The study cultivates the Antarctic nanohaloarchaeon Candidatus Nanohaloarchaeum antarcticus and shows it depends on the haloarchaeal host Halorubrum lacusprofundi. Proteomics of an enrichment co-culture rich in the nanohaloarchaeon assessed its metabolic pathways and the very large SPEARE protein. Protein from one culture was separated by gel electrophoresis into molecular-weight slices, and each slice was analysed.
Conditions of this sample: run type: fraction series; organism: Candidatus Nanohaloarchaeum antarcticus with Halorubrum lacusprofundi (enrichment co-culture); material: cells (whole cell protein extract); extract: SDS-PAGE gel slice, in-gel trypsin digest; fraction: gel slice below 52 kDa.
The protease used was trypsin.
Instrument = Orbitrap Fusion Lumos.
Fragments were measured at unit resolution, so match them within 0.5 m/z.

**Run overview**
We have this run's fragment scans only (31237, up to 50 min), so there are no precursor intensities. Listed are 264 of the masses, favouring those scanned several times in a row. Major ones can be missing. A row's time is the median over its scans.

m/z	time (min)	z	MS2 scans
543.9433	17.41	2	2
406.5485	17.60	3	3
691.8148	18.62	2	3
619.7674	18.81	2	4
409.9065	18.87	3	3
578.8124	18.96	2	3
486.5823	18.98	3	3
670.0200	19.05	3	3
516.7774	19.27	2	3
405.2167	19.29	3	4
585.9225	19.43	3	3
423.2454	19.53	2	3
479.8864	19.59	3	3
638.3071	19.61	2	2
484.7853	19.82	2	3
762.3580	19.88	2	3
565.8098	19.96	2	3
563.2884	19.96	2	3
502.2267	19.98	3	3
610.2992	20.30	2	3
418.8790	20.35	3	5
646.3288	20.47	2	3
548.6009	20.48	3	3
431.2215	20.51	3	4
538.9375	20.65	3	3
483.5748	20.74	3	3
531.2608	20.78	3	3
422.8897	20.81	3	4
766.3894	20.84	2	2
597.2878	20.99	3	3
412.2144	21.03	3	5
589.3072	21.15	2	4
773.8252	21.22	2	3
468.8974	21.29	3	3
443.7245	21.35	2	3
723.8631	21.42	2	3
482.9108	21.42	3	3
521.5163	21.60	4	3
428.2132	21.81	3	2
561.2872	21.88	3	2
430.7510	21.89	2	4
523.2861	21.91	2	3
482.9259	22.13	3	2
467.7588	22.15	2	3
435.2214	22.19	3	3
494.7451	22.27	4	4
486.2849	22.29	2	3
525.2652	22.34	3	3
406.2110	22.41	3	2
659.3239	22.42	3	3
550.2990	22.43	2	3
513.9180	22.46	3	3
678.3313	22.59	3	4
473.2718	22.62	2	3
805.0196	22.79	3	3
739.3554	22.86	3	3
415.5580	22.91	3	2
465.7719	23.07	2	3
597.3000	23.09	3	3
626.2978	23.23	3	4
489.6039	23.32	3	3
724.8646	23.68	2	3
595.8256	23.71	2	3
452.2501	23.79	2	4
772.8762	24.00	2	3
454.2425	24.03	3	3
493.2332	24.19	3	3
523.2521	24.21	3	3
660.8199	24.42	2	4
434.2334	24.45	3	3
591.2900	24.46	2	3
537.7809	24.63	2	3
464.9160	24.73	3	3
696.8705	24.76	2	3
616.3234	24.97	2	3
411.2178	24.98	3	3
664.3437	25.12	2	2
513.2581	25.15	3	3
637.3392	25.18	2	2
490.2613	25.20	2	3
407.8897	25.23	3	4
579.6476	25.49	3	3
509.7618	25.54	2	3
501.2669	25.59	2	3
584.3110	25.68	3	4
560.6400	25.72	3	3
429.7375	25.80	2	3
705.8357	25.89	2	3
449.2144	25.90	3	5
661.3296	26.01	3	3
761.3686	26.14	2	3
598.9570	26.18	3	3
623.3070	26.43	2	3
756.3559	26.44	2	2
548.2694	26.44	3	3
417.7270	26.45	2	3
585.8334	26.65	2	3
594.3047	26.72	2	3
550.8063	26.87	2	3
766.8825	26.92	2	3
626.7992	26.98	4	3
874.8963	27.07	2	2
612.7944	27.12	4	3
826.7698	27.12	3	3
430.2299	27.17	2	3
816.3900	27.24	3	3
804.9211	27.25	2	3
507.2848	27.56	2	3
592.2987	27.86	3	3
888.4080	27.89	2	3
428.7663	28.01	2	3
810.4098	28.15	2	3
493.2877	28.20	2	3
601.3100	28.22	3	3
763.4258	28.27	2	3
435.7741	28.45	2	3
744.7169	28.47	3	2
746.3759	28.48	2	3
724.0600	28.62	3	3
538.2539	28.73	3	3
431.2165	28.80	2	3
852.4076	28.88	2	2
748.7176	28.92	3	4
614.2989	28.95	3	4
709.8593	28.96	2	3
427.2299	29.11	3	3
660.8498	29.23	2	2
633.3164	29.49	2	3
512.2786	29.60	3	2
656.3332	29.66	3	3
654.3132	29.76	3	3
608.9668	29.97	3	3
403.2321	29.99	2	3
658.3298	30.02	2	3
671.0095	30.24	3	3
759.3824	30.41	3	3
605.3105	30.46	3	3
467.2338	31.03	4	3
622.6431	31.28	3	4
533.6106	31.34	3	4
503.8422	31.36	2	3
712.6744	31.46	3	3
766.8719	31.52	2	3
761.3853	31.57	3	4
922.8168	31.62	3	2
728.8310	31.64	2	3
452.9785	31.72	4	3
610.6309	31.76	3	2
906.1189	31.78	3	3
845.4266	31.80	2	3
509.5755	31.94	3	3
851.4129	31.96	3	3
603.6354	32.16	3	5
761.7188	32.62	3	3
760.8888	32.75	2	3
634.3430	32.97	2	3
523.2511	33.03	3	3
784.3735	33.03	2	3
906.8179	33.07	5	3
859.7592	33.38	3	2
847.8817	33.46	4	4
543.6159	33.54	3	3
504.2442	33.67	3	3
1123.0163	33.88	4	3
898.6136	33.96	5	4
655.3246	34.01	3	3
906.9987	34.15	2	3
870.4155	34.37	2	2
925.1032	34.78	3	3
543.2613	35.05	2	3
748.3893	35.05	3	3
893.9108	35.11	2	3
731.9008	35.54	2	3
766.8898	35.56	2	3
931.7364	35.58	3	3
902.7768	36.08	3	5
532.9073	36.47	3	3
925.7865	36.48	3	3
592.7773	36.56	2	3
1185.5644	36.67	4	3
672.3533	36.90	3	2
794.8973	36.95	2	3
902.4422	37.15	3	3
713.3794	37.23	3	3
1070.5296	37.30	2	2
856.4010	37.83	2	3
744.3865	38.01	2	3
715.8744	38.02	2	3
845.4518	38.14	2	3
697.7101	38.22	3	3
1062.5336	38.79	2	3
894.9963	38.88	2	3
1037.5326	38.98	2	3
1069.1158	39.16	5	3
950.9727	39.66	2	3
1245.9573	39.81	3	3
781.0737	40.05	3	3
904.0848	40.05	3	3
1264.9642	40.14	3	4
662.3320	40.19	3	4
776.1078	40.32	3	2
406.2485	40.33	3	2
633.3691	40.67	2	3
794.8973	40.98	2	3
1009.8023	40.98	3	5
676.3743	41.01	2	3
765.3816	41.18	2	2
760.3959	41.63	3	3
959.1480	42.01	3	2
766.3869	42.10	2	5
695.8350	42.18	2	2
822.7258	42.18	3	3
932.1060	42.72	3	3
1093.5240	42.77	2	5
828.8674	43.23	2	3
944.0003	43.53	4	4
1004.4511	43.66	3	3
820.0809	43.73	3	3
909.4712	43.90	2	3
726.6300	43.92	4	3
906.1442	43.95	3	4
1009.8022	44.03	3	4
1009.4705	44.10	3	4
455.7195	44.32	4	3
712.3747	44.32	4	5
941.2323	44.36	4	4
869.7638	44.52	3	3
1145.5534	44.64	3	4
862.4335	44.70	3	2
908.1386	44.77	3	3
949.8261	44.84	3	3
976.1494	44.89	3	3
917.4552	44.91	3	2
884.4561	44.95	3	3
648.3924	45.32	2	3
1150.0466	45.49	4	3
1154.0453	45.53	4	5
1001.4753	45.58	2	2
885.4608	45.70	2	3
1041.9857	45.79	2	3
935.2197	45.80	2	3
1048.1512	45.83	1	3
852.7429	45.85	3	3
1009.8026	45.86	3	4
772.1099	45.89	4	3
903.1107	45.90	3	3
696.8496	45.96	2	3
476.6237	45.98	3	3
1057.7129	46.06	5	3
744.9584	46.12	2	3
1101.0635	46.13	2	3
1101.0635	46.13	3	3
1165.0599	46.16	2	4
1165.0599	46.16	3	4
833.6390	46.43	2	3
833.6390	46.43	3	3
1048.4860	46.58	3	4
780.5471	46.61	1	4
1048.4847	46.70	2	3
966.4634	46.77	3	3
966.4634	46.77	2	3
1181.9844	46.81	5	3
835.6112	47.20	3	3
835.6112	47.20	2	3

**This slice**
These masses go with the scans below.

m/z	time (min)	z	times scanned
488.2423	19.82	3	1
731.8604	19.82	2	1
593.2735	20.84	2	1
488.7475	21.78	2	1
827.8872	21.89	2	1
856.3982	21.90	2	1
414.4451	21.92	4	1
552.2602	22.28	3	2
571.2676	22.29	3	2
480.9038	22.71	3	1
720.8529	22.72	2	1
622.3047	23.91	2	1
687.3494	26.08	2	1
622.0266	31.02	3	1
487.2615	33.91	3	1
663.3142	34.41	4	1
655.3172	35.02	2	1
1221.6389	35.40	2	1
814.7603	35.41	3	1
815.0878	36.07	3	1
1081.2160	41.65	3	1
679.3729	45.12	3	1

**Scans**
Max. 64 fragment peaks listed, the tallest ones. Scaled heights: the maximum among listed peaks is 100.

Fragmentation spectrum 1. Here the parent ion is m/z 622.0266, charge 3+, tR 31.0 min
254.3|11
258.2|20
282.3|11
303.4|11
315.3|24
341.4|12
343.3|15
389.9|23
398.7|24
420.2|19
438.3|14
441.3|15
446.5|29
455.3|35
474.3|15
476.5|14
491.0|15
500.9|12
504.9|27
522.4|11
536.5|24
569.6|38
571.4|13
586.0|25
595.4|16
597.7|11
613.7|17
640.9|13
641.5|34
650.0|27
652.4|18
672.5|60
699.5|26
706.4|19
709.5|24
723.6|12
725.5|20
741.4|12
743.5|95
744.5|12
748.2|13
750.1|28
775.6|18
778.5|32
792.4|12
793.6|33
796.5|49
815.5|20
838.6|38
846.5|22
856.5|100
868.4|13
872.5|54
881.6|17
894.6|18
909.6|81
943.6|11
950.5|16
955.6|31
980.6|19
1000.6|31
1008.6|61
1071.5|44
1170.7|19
Fragment annotation:
m/z 315.3: y3
m/z 446.5: b9-H2O^2+
m/z 455.3: b9^2+
m/z 504.9: b10^2+
m/z 571.4: y5
m/z 672.5: y6
m/z 709.5: b7
m/z 725.5: y7-H2O
m/z 743.5: y7
m/z 744.5: y7 isotope
m/z 775.6: b15^2+
m/z 778.5: b8-H2O
m/z 796.5: b8
m/z 838.6: y8-H2O or y16-H2O^2+
m/z 856.5: y8
m/z 909.6: b9
m/z 955.6: y9
m/z 1008.6: b10
Putative IDs:
1) IGREPGVSLVLATQQPAK (0.90)

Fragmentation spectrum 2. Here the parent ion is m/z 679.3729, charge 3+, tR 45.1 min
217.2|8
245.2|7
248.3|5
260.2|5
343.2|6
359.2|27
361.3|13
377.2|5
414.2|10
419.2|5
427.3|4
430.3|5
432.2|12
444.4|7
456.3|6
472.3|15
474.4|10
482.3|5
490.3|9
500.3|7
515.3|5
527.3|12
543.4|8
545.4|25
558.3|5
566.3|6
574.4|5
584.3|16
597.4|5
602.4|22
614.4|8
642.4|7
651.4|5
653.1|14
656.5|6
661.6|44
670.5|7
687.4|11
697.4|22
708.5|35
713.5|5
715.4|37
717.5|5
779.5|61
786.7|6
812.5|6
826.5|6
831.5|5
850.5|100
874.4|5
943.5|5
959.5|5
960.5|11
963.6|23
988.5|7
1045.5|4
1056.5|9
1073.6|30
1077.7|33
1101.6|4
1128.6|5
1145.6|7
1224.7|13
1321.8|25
Fragment annotation:
m/z 248.3: y2
m/z 260.2: b3
m/z 361.3: y3
m/z 414.2: b5-H2O
m/z 432.2: b5
m/z 456.3: y4-H2O
m/z 474.4: y4
m/z 527.3: b6-H2O
m/z 545.4: y5 or b6
m/z 574.4: a7
m/z 584.3: b7-H2O
m/z 602.4: b7
m/z 661.6: y12^2+
m/z 687.4: a8
m/z 697.4: b8-H2O
m/z 708.5: y6
m/z 715.4: b8
m/z 779.5: y7
m/z 812.5: b9
m/z 850.5: y8
m/z 959.5: b10
m/z 963.6: y9
m/z 1056.5: b11-NH3
m/z 1073.6: b11
m/z 1077.7: y10
m/z 1224.7: y11
m/z 1321.8: y12
Putative IDs:
1) SGDTALGIPFNIAAYALLTK (0.99)

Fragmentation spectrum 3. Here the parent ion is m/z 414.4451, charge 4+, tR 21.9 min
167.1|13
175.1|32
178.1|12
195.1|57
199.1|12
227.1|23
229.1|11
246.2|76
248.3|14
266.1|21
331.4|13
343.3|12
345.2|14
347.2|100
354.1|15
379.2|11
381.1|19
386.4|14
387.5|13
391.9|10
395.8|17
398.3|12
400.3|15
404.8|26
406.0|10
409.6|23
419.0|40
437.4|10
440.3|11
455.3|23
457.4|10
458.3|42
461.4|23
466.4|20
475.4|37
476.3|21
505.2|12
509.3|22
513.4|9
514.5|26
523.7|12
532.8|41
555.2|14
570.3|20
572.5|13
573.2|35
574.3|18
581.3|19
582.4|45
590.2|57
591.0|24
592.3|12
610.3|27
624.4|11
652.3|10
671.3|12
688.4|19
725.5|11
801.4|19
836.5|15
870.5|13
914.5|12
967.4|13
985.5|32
Fragment annotation:
m/z 167.1: a2
m/z 175.1: y1
m/z 195.1: b2
m/z 229.1: y2-NH3
m/z 246.2: y2
m/z 266.1: b3
m/z 347.2: y3
m/z 381.1: b4
m/z 419.0: b8^2+
m/z 475.4: b9^2+
m/z 476.3: y4
m/z 509.3: b5
m/z 532.8: b10^2+
m/z 590.2: b11^2+
m/z 592.3: b6-H2O
m/z 610.3: b6
m/z 688.4: y6-H2O
Putative IDs:
1) GHADKTPELDDETAR (0.99)

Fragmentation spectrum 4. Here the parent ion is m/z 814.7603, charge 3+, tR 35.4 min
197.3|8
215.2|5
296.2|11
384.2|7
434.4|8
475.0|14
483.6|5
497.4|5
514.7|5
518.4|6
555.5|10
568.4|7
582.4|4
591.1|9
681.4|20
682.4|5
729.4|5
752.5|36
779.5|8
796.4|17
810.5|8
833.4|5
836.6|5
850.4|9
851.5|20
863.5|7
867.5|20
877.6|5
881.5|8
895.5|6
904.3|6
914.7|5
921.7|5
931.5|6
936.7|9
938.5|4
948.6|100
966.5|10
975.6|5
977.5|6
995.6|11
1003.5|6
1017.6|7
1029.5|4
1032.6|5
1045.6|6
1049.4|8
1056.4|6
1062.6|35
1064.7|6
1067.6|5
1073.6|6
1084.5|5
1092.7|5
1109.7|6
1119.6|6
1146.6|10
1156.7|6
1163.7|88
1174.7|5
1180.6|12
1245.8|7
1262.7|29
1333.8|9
Fragment annotation:
m/z 197.3: b2-H2O
m/z 215.2: b2
m/z 296.2: b3-H2O
m/z 475.0: y8^2+
m/z 497.4: a5
m/z 518.4: y4
m/z 555.5: b11^2+
m/z 591.1: b12^2+
m/z 681.4: y5
m/z 682.4: y5 isotope
m/z 752.5: y6
m/z 796.4: b16^2+
m/z 810.5: b8
m/z 833.4: y7-H2O
m/z 851.5: y7
m/z 863.5: b9-H2O
m/z 881.5: b9
m/z 948.6: y8
m/z 977.5: b10-H2O
m/z 995.6: b10
m/z 1045.6: y9-NH3
m/z 1062.6: y9
m/z 1109.7: b11
m/z 1146.6: y10-NH3
m/z 1163.7: y10
m/z 1180.6: b12
m/z 1262.7: y11
m/z 1333.8: y12
Putative IDs:
1) ITVPNGDLANNAVTNPVAYETLR (0.99)

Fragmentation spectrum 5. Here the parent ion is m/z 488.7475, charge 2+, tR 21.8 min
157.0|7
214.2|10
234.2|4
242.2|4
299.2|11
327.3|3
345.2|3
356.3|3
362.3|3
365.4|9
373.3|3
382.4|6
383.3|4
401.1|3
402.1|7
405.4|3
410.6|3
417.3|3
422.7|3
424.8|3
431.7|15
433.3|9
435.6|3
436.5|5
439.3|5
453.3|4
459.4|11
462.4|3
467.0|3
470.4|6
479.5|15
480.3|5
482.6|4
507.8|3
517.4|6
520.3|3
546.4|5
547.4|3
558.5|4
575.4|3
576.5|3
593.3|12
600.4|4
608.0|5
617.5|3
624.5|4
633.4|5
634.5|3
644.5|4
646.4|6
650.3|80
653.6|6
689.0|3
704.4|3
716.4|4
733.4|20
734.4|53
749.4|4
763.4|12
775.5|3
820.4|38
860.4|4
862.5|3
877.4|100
Fragment annotation:
m/z 214.2: b3
m/z 234.2: y2
m/z 299.2: a4
m/z 327.3: b4
m/z 345.2: y3-NH3
m/z 362.3: y3
m/z 433.3: y4
m/z 479.5: precursor-H2O^2+
m/z 593.3: y5
m/z 633.4: y6-NH3
m/z 650.3: y6
m/z 763.4: y7
m/z 820.4: y8
m/z 860.4: y9-NH3
m/z 877.4: y9
Putative IDs:
1) VGGLGC(+57.02)AQSK (0.99)

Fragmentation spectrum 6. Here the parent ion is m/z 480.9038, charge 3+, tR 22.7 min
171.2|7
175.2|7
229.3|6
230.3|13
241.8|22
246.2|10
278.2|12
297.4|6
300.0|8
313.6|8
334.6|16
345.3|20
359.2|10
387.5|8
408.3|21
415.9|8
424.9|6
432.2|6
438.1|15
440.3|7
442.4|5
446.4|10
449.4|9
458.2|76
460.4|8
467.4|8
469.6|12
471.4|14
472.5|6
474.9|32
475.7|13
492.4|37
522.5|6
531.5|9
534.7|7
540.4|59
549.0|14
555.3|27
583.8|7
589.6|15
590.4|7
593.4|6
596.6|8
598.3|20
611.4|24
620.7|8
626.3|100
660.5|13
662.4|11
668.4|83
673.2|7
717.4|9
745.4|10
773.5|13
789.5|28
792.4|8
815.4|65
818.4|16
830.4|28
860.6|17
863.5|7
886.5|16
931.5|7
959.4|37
Fragment annotation:
m/z 175.2: y1
m/z 241.8: y4^2+
m/z 246.2: y2
m/z 278.2: b5^2+
m/z 313.6: b6^2+
m/z 334.6: y6^2+
m/z 345.3: y3
m/z 387.5: b7^2+
m/z 408.3: y7^2+
m/z 415.9: b8^2+
m/z 438.1: y12^3+
m/z 458.2: b4
m/z 471.4: b9-H2O^2+
m/z 474.9: precursor-H2O^3+
m/z 492.4: y9^2+
m/z 549.0: b10^2+
m/z 555.3: b5
m/z 593.4: y5-H2O
m/z 598.3: b11^2+
m/z 611.4: y5
m/z 626.3: b6
m/z 668.4: y6
m/z 773.5: b7
m/z 815.4: y7
m/z 830.4: b8
m/z 886.5: y8
m/z 959.4: b9
Putative IDs:
1) ERGDPAFGEHVAR (0.99)

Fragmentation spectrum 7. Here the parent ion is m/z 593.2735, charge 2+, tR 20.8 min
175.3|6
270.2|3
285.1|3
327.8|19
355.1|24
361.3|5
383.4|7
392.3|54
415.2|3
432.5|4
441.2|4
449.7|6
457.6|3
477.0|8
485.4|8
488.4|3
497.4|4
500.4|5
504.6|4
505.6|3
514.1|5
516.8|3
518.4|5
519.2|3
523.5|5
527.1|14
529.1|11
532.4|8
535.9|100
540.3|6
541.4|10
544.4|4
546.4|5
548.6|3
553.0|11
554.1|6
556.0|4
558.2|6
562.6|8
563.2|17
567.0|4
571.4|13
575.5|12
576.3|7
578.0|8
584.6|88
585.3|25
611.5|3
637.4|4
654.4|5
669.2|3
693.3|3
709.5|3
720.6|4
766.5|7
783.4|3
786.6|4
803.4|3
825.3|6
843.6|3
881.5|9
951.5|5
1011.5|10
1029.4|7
Fragment annotation:
m/z 175.3: y1
m/z 270.2: b3-H2O
m/z 327.8: y4^2+
m/z 361.3: y2
m/z 392.3: y5^2+
m/z 514.1: b5-H2O
m/z 532.4: b5
m/z 535.9: y8^2+
m/z 584.6: precursor-H2O^2+
m/z 637.4: y4-NH3
m/z 654.4: y4
m/z 669.2: b6
m/z 766.5: y5-NH3
m/z 783.4: y5
m/z 825.3: b7
m/z 881.5: y6-NH3
m/z 951.5: y7-H2O
m/z 1011.5: b8
Putative IDs:
1) DTADEHRWR (0.99)

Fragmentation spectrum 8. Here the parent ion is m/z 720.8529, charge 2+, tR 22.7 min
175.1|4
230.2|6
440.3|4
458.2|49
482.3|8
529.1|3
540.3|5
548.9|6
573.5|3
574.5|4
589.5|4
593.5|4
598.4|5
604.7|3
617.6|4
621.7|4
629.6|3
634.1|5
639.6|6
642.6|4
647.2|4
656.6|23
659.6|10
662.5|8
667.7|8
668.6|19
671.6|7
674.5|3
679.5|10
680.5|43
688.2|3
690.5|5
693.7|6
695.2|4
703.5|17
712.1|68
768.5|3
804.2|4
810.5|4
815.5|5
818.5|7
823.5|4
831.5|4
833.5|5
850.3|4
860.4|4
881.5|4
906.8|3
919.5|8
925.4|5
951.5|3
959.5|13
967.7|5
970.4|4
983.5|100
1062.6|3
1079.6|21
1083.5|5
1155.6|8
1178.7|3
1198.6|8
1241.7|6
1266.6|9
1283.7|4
The same neutral mass as scan 6, at another charge and at about the same time. Shared peaks include scan 6's b4, b9, y1 and y7.
Fragment annotation:
m/z 175.1: y1
m/z 440.3: b4-H2O
m/z 458.2: b4
m/z 482.3: y4
m/z 656.6: y12^2+
m/z 712.1: precursor-H2O^2+
m/z 815.5: y7
m/z 959.5: b9
m/z 983.5: y9
m/z 1079.6: b10-NH3
m/z 1155.6: y11
m/z 1266.6: b12
Putative IDs:
1) ERGDPAFGEHVAR (0.99)

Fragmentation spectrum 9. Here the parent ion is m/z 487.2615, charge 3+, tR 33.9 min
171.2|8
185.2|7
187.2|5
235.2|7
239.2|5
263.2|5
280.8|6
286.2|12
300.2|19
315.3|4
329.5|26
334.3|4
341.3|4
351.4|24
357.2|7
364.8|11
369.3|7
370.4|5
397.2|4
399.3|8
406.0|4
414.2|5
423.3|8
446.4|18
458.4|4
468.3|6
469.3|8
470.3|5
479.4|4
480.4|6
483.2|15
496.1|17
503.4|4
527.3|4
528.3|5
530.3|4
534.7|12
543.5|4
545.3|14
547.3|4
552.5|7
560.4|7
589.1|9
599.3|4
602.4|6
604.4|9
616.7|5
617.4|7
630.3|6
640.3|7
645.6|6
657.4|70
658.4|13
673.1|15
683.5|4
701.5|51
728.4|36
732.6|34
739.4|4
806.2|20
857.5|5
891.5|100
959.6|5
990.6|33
Fragment annotation:
m/z 171.2: b2
m/z 286.2: b3
m/z 329.5: y5^2+
m/z 357.2: b4
m/z 364.8: y6^2+
m/z 423.3: y3
m/z 446.4: y7^2+
m/z 496.1: y8^2+
m/z 552.5: y9^2+
m/z 560.4: y4
m/z 640.3: y5-NH3
m/z 645.6: y11^2+
m/z 657.4: y5
m/z 658.4: y5 isotope
m/z 701.5: y12^2+
m/z 728.4: y6
m/z 732.6: b7
m/z 891.5: y7
m/z 990.6: y8
Putative IDs:
1) GIDALVYAPHFTR (0.98)

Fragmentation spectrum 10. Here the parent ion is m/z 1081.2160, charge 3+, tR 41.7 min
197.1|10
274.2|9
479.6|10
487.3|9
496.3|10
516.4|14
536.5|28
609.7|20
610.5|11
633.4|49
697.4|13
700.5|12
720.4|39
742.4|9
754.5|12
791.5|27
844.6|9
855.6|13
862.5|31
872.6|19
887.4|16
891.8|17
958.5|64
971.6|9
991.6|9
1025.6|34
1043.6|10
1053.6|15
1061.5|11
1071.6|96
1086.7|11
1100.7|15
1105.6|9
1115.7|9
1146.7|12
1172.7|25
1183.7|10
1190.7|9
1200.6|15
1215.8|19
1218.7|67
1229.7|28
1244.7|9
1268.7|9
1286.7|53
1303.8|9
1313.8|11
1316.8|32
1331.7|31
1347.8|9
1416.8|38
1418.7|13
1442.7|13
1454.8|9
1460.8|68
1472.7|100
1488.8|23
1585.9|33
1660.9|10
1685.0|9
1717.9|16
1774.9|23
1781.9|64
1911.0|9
Fragment annotation:
m/z 536.5: y4 or b11^2+
m/z 633.4: y5
m/z 697.4: b7-H2O
m/z 720.4: y6
m/z 791.5: y7
m/z 844.6: y8-H2O
m/z 862.5: y8
m/z 887.4: b9
m/z 891.8: y17^2+
m/z 958.5: b10
m/z 1025.6: y9
m/z 1043.6: a11
m/z 1053.6: b11-H2O
m/z 1071.6: b11
m/z 1172.7: y10
m/z 1190.7: b23^2+ or a12
m/z 1200.6: b12-H2O
m/z 1218.7: b12
m/z 1229.7: y11
m/z 1268.7: y12-H2O
m/z 1286.7: y12
m/z 1303.8: a13
m/z 1331.7: b13
m/z 1442.7: b14-H2O
m/z 1460.8: b14
m/z 1472.7: y14
m/z 1585.9: y15
m/z 1685.0: y16
m/z 1781.9: y17
m/z 1911.0: y18
Putative IDs:
1) TDTGPKDTAAIFIEPVLGEGGFYAASPEFLK (0.99)

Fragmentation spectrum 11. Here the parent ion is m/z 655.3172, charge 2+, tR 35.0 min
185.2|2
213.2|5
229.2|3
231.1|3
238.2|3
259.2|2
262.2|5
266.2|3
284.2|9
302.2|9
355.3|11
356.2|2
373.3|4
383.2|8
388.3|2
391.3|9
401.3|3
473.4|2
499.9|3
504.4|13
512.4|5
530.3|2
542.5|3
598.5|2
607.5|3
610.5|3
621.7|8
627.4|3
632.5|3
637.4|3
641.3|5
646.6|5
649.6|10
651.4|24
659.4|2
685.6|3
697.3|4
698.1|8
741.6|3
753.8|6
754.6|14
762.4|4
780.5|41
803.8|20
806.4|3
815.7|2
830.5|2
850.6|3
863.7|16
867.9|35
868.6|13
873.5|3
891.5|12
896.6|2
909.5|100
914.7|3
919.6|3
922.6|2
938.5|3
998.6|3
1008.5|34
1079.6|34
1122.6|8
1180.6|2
Fragment annotation:
m/z 213.2: b2-H2O
m/z 231.1: b2
m/z 262.2: y2
m/z 284.2: b3-H2O
m/z 302.2: b3
m/z 383.2: b4-H2O
m/z 391.3: y3
m/z 401.3: b4
m/z 504.4: y4
m/z 512.4: b5-H2O
m/z 530.3: b5
m/z 641.3: b6-H2O
m/z 651.4: y5
m/z 659.4: b6
m/z 762.4: y6-H2O
m/z 780.5: y6
m/z 806.4: b7
m/z 891.5: y7-H2O or a8
m/z 909.5: y7
m/z 919.6: b8
m/z 1008.5: y8
m/z 1079.6: y9
m/z 1180.6: y10
Putative IDs:
1) ETAVEEFIESR (0.99)

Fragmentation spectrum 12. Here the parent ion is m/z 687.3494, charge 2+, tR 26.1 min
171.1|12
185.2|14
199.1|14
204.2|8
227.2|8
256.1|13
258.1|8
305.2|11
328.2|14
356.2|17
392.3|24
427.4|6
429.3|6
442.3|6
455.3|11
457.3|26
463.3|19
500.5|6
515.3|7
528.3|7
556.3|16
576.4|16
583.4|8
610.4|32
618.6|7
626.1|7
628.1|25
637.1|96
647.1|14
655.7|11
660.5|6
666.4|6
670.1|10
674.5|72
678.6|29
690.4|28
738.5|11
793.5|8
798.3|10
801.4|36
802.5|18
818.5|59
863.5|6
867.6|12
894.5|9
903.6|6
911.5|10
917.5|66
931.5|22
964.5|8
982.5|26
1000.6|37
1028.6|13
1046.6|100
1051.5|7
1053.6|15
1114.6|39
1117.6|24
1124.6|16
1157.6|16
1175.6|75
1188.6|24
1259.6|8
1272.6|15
Fragment annotation:
m/z 171.1: a2
m/z 199.1: b2
m/z 328.2: b3
m/z 427.4: b4
m/z 528.3: a5
m/z 556.3: b5
m/z 674.5: y6
m/z 678.6: precursor-H2O^2+
m/z 801.4: y8-NH3
m/z 802.5: y8-NH3 isotope
m/z 818.5: y8
m/z 1028.6: y10-H2O
m/z 1046.6: y10
m/z 1157.6: y11-H2O
m/z 1175.6: y11
Putative IDs:
1) VVEVESGLEAGER (0.40)
2) VVEEVSGLEAGER (0.10)
These differ by one swap of neighbours.

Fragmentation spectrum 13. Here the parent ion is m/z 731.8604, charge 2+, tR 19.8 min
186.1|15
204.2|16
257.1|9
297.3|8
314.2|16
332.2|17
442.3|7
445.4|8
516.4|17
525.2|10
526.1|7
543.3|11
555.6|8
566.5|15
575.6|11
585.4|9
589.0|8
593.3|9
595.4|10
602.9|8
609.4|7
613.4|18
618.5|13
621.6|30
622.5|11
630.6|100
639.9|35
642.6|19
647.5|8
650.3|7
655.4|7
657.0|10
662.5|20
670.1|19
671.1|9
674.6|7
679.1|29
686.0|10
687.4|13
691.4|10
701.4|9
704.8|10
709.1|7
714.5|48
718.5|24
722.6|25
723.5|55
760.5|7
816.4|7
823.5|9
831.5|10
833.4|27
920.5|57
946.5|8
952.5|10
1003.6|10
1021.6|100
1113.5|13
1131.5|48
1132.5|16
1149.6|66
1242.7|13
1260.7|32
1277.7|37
Fragment annotation:
m/z 186.1: b2
m/z 204.2: y2
m/z 297.3: b3-NH3
m/z 314.2: b3
m/z 332.2: y3
m/z 442.3: b4
m/z 445.4: y4
m/z 516.4: y5
m/z 525.2: b5-H2O
m/z 543.3: b5
m/z 575.6: y11^2+
m/z 613.4: y6-H2O or b6-NH3
m/z 630.6: b12^2+ or y12-H2O^2+
m/z 718.5: y7
m/z 816.4: y8-NH3
m/z 833.4: y8
m/z 920.5: y9
m/z 1021.6: y10
m/z 1113.5: b11-H2O
m/z 1131.5: b11
m/z 1132.5: b11 isotope
m/z 1149.6: y11
m/z 1242.7: b12-NH3
m/z 1277.7: y12
Putative IDs:
1) GQQQTSDSDALKGK (0.99)

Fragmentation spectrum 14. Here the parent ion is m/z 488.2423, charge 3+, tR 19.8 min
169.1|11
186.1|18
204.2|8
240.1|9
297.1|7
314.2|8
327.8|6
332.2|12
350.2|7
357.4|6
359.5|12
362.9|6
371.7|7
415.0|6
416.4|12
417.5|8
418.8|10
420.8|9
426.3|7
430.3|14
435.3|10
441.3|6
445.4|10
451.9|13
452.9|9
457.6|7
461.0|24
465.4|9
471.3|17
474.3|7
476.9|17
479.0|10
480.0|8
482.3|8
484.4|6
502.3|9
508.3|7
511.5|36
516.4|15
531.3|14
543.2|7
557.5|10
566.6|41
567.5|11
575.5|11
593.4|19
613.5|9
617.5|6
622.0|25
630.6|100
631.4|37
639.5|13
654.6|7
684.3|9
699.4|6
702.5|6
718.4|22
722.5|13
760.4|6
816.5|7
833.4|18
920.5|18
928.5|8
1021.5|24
Same neutral mass as scan 13, at another charge and at about the same time. The peaks in common include that scan's y3, y4, y5, y7, y8, y9, y10 and y11^2+.
Fragment annotation:
m/z 169.1: b2-NH3
m/z 186.1: b2
m/z 204.2: y2
m/z 297.1: b3-NH3
m/z 332.2: y3
m/z 445.4: y4
m/z 451.9: y9-H2O^2+
m/z 461.0: y9^2+
m/z 465.4: b9-H2O^2+
m/z 474.3: b9^2+
m/z 482.3: precursor-H2O^3+
m/z 502.3: y10-H2O^2+
m/z 511.5: y10^2+
m/z 516.4: y5
m/z 543.2: b5
m/z 557.5: b11-H2O^2+
m/z 566.6: b11^2+
m/z 575.5: y11^2+
m/z 630.6: b12^2+
m/z 631.4: y6
m/z 639.5: y12^2+
m/z 718.4: y7
m/z 816.5: y8-NH3
m/z 833.4: y8
m/z 920.5: y9
m/z 1021.5: y10
Putative IDs:
1) GQQQTSDSDALKGK (0.99)

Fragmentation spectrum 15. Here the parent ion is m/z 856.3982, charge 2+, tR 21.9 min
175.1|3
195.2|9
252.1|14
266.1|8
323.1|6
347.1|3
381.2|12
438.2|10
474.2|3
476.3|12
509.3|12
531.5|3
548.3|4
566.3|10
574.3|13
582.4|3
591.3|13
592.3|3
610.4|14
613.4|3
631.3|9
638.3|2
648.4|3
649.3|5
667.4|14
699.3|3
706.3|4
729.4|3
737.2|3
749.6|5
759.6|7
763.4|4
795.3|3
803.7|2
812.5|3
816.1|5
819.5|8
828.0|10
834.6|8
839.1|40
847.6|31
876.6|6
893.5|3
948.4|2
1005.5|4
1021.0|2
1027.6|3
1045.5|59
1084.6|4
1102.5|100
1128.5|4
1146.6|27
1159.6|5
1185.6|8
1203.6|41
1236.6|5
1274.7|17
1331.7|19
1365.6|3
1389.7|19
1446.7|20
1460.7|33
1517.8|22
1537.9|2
Fragment annotation: no ion series assigned
Putative IDs: not identified

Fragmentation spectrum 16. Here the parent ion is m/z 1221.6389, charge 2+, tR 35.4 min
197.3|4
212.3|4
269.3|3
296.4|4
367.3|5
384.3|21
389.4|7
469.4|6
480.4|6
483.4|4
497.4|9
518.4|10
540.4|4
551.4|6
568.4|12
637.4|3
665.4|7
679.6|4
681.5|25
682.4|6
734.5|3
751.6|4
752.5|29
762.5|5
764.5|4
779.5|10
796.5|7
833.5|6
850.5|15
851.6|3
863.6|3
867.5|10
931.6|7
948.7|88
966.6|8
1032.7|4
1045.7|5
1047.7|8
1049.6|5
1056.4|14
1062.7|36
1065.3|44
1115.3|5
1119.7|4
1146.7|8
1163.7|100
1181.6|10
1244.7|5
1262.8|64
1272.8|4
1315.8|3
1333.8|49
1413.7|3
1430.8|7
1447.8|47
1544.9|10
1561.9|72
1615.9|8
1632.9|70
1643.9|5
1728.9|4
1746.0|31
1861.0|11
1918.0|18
The same neutral mass as scan 4, at another charge and at about the same time. Shared peaks include that scan's y5, y6, y7, y8, y9, y10, y11 and y12.
Fragment annotation:
m/z 197.3: b2-H2O
m/z 296.4: b3-H2O
m/z 389.4: y3
m/z 497.4: a5
m/z 518.4: y4
m/z 679.6: b7-H2O
m/z 681.5: y5
m/z 682.4: y5 isotope
m/z 734.5: y6-H2O
m/z 752.5: y6
m/z 833.5: y7-H2O
m/z 851.6: y7
m/z 863.6: b9-H2O
m/z 931.6: y8-NH3
m/z 948.7: y8
m/z 1045.7: y9-NH3
m/z 1062.7: y9
m/z 1065.3: y20^2+
m/z 1146.7: y10-NH3
m/z 1163.7: y10
m/z 1244.7: y11-H2O
m/z 1262.8: y11
m/z 1315.8: y12-H2O
m/z 1333.8: y12
m/z 1430.8: y13-NH3
m/z 1447.8: y13
m/z 1544.9: y14-NH3
m/z 1561.9: y14
m/z 1615.9: y15-NH3
m/z 1632.9: y15
m/z 1728.9: y16-NH3
m/z 1746.0: y16
m/z 1861.0: y17
m/z 1918.0: y18
Putative IDs:
1) ITVPNGDLANNAVTNPVAYETLR (0.99)

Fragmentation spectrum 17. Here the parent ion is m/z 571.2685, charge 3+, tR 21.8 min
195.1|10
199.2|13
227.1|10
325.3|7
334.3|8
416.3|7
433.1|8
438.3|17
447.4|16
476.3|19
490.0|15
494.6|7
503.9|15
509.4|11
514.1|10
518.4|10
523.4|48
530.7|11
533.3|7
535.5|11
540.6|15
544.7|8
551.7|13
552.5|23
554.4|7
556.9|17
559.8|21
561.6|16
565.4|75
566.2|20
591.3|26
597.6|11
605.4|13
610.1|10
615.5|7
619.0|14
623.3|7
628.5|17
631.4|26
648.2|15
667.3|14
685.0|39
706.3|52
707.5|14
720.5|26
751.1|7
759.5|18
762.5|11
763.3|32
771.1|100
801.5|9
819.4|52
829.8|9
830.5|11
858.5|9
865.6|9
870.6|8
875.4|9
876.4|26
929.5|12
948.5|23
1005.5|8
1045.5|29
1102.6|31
Against scan 3, the neutral mass is about 57.03 Da heavier. The peaks in common include scan 3's b2 and y4. Moved by the same mass, divided by the ion's charge: that scan's b6 to 667.3, b8^2+ to 447.4, b9^2+ to 503.9, b10^2+ to 561.6, b11^2+ to 619.0.
Fragment annotation:
m/z 195.1: b2
m/z 325.3: b6-H2O^2+
m/z 334.3: b6^2+
m/z 438.3: b8-H2O^2+ or b4
m/z 447.4: b8^2+
m/z 476.3: y4
m/z 494.6: b9-H2O^2+
m/z 503.9: b9^2+
m/z 523.4: y9^2+
m/z 552.5: b10-H2O^2+ or y14^3+
m/z 561.6: b10^2+
m/z 565.4: precursor-H2O^3+
m/z 591.3: y5
m/z 619.0: b11^2+
m/z 667.3: b6
m/z 706.3: y6
m/z 707.5: y6 isotope
m/z 759.5: y13^2+
m/z 819.4: y7
m/z 875.4: b8-H2O
m/z 948.5: y8
m/z 1045.5: y9
Putative IDs:
1) GHAD(+57.02)KTPELDDETAR (0.55)
2) GHADK(+57.02)TPELDDETAR (0.05)
The fragments leave the site open.

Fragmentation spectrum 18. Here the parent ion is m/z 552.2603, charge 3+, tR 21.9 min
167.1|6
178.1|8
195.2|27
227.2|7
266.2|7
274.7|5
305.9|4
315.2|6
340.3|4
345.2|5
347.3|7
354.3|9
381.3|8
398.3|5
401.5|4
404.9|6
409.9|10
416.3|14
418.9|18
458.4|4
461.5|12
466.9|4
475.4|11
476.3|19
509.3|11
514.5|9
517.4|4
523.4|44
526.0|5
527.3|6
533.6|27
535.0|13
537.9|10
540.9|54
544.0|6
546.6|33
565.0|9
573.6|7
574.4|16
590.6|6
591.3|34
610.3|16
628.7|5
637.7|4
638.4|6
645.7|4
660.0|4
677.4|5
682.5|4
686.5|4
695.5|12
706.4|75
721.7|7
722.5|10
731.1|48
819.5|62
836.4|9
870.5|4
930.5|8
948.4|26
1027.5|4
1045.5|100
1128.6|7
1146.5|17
The same neutral mass as scan 3, in a different charge state and at about the same time. Shared peaks include scan 3's b3, b4, b5, b6, b8^2+, b9^2+, y3 and y4.
Fragment annotation:
m/z 167.1: a2
m/z 195.2: b2
m/z 266.2: b3
m/z 347.3: y3
m/z 354.3: b7^2+
m/z 381.3: b4
m/z 409.9: b8-H2O^2+ or y7^2+
m/z 418.9: b8^2+
m/z 475.4: b9^2+
m/z 476.3: y4
m/z 509.3: b5
m/z 514.5: y9-H2O^2+
m/z 523.4: y9^2+
m/z 533.6: y14^3+
m/z 546.6: precursor-H2O^3+
m/z 565.0: y10-H2O^2+
m/z 591.3: y5
m/z 610.3: b6
m/z 686.5: y12-H2O^2+
m/z 695.5: y12^2+
m/z 706.4: y6
m/z 731.1: y13^2+
m/z 819.5: y7
m/z 836.4: b8
m/z 930.5: y8-H2O
m/z 948.4: y8
m/z 1027.5: y9-H2O
m/z 1045.5: y9
m/z 1128.6: y10-H2O
m/z 1146.5: y10
Putative IDs:
1) GHADKTPELDDETAR (0.99)

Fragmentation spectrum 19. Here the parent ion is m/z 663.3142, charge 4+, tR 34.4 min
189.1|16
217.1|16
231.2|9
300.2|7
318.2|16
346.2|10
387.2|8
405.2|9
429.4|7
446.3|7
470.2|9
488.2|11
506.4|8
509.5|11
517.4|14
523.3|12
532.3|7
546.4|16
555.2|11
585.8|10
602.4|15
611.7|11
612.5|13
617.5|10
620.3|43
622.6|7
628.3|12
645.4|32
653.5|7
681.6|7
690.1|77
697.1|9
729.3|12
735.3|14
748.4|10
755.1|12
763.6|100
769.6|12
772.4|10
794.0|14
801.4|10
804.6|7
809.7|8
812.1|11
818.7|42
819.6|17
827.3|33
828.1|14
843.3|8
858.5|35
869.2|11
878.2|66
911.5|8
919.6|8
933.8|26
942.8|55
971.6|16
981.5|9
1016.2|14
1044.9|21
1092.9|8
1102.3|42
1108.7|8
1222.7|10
Fragment annotation:
m/z 189.1: a2
m/z 217.1: b2
m/z 300.2: b3-H2O
m/z 318.2: b3
m/z 446.3: y4
m/z 509.5: y14^3+
m/z 517.4: y5
m/z 585.8: y16^3+
m/z 690.1: y13^2+
m/z 697.1: y19^3+
m/z 748.4: b7-H2O
m/z 763.6: y14^2+
m/z 801.4: y7
m/z 812.1: y22^3+
m/z 818.7: y15-H2O^2+
m/z 827.3: y15^2+
m/z 858.5: y8
m/z 869.2: y16-H2O^2+
m/z 878.2: y16^2+
m/z 942.8: y17^2+
m/z 971.6: y9
m/z 1016.2: y18^2+
m/z 1044.9: y19^2+
m/z 1102.3: y20^2+
m/z 1108.7: y10
m/z 1222.7: y11
Putative IDs:
1) SETEDGFETQFGVNHLGHFALTGR isolated at M+1 (0.99)

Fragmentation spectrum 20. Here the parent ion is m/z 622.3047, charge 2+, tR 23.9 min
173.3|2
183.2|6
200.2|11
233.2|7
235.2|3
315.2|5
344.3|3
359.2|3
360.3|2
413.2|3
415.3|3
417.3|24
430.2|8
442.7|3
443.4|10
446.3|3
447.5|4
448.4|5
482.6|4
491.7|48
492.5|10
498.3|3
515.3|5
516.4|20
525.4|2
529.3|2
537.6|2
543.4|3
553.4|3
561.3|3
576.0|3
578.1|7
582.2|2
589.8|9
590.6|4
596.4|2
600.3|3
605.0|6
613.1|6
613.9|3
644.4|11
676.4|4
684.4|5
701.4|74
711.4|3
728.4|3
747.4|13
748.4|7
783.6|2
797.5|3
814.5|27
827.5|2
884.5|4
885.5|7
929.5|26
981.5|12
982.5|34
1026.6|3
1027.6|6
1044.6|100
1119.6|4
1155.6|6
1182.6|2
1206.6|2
Fragment annotation:
m/z 183.2: b2-NH3
m/z 200.2: b2
m/z 315.2: b3
m/z 360.3: y3
m/z 413.2: b4-NH3
m/z 417.3: y4
m/z 430.2: b4
m/z 498.3: y5-H2O
m/z 515.3: a5
m/z 516.4: y5
m/z 525.4: b5-H2O
m/z 543.4: b5
m/z 582.2: b6-H2O
m/z 600.3: b6
m/z 644.4: y6
m/z 684.4: y7-NH3
m/z 701.4: y7
m/z 711.4: b7-NH3
m/z 728.4: b7
m/z 797.5: y8-NH3
m/z 814.5: y8
m/z 827.5: b8
m/z 884.5: b9
m/z 929.5: y9
m/z 1026.6: y10-H2O
m/z 1027.6: y10-NH3
m/z 1044.6: y10
m/z 1155.6: y11-NH3
Putative IDs:
1) AQDDLGQVGANR (0.99)

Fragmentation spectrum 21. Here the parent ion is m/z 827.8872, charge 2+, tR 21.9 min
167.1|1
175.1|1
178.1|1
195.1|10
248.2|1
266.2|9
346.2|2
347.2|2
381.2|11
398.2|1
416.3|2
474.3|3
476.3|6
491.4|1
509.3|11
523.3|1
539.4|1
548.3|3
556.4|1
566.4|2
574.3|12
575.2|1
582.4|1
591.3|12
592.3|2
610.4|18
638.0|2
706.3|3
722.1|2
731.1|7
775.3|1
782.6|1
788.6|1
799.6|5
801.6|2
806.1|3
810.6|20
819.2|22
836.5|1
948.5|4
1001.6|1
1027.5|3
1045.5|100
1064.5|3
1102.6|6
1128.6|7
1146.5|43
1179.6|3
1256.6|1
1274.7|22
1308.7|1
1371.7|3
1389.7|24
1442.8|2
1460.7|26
Same neutral mass as scan 18, in a different charge state and at about the same time. The peaks in common include scan 18's y3, y4, y5, y6, y8, y9, y10 and y13^2+.
Fragment annotation:
m/z 175.1: y1
m/z 195.1: b2
m/z 248.2: b3-H2O
m/z 266.2: b3
m/z 347.2: y3
m/z 381.2: b4
m/z 476.3: y4
m/z 509.3: b5
m/z 591.3: y5
m/z 610.4: b6
m/z 706.3: y6
m/z 722.1: y13-H2O^2+
m/z 731.1: y13^2+
m/z 799.6: y14^2+
m/z 819.2: precursor-H2O^2+
m/z 948.5: y8
m/z 1027.5: y9-H2O
m/z 1045.5: y9
m/z 1064.5: b10
m/z 1128.6: y10-H2O
m/z 1146.5: y10
m/z 1179.6: b11
m/z 1256.6: y11-H2O
m/z 1274.7: y11
m/z 1371.7: y12-H2O
m/z 1389.7: y12
m/z 1442.8: y13-H2O
m/z 1460.7: y13
Putative IDs:
1) GHADKTPELDDETAR (0.99)

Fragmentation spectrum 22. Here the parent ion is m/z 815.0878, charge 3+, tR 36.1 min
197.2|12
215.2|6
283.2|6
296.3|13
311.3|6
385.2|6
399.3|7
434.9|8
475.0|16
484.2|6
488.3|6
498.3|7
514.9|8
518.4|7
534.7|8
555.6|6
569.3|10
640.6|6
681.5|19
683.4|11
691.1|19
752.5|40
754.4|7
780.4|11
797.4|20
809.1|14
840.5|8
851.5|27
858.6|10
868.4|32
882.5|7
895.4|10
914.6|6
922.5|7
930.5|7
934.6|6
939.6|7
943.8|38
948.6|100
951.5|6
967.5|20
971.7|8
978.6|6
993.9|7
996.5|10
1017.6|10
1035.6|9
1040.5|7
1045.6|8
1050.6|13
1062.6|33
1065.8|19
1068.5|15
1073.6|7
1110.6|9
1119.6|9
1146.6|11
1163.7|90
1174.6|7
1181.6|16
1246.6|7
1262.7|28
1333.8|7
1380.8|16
Against scan 16, this peptide measures about 0.98 Da heavier. Recurring here: scan 16's y6, y7, y8, y9, y10, y11, y12 and y20^2+.
Fragment annotation:
m/z 197.2: b2-H2O
m/z 215.2: b2
m/z 296.3: b3-H2O
m/z 475.0: y8^2+
m/z 498.3: a5
m/z 518.4: y4
m/z 681.5: y5
m/z 752.5: y6
m/z 797.4: b16^2+
m/z 809.1: precursor-H2O^3+
m/z 851.5: y7
m/z 882.5: b9
m/z 948.6: y8
m/z 978.6: b10-H2O
m/z 996.5: b10
m/z 1045.6: y9-NH3
m/z 1062.6: y9
m/z 1065.8: y20^2+
m/z 1110.6: b11
m/z 1146.6: y10-NH3
m/z 1163.7: y10
m/z 1181.6: b12
m/z 1262.7: y11
m/z 1333.8: y12
Putative IDs:
1) ITVPN(+0.98)GDLANNAVTNPVAYETLR (0.70)
2) ITVPNGDLAN(+0.98)NAVTNPVAYETLR (0.10)
The fragments leave the site open.

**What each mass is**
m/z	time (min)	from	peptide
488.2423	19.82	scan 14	GQQQTSDSDALKGK
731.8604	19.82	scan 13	GQQQTSDSDALKGK
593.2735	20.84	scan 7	DTADEHRWR
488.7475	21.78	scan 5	VGGLGC(+57.02)AQSK
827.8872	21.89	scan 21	GHADKTPELDDETAR
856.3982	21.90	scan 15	unlabelled
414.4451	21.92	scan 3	GHADKTPELDDETAR
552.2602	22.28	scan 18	GHADKTPELDDETAR
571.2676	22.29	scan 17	GHAD(+57.02)KTPELDDETAR (uncertain)
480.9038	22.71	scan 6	ERGDPAFGEHVAR
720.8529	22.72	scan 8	ERGDPAFGEHVAR
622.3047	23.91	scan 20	AQDDLGQVGANR
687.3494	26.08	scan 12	VVEVESGLEAGER (only a guess)
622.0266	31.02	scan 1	IGREPGVSLVLATQQPAK
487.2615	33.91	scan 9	GIDALVYAPHFTR
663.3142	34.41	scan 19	SETEDGFETQFGVNHLGHFALTGR isolated at M+1
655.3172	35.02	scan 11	ETAVEEFIESR
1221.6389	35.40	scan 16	ITVPNGDLANNAVTNPVAYETLR
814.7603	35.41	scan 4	ITVPNGDLANNAVTNPVAYETLR
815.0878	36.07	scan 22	ITVPN(+0.98)GDLANNAVTNPVAYETLR (uncertain)
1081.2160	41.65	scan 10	TDTGPKDTAAIFIEPVLGEGGFYAASPEFLK
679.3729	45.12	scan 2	SGDTALGIPFNIAAYALLTK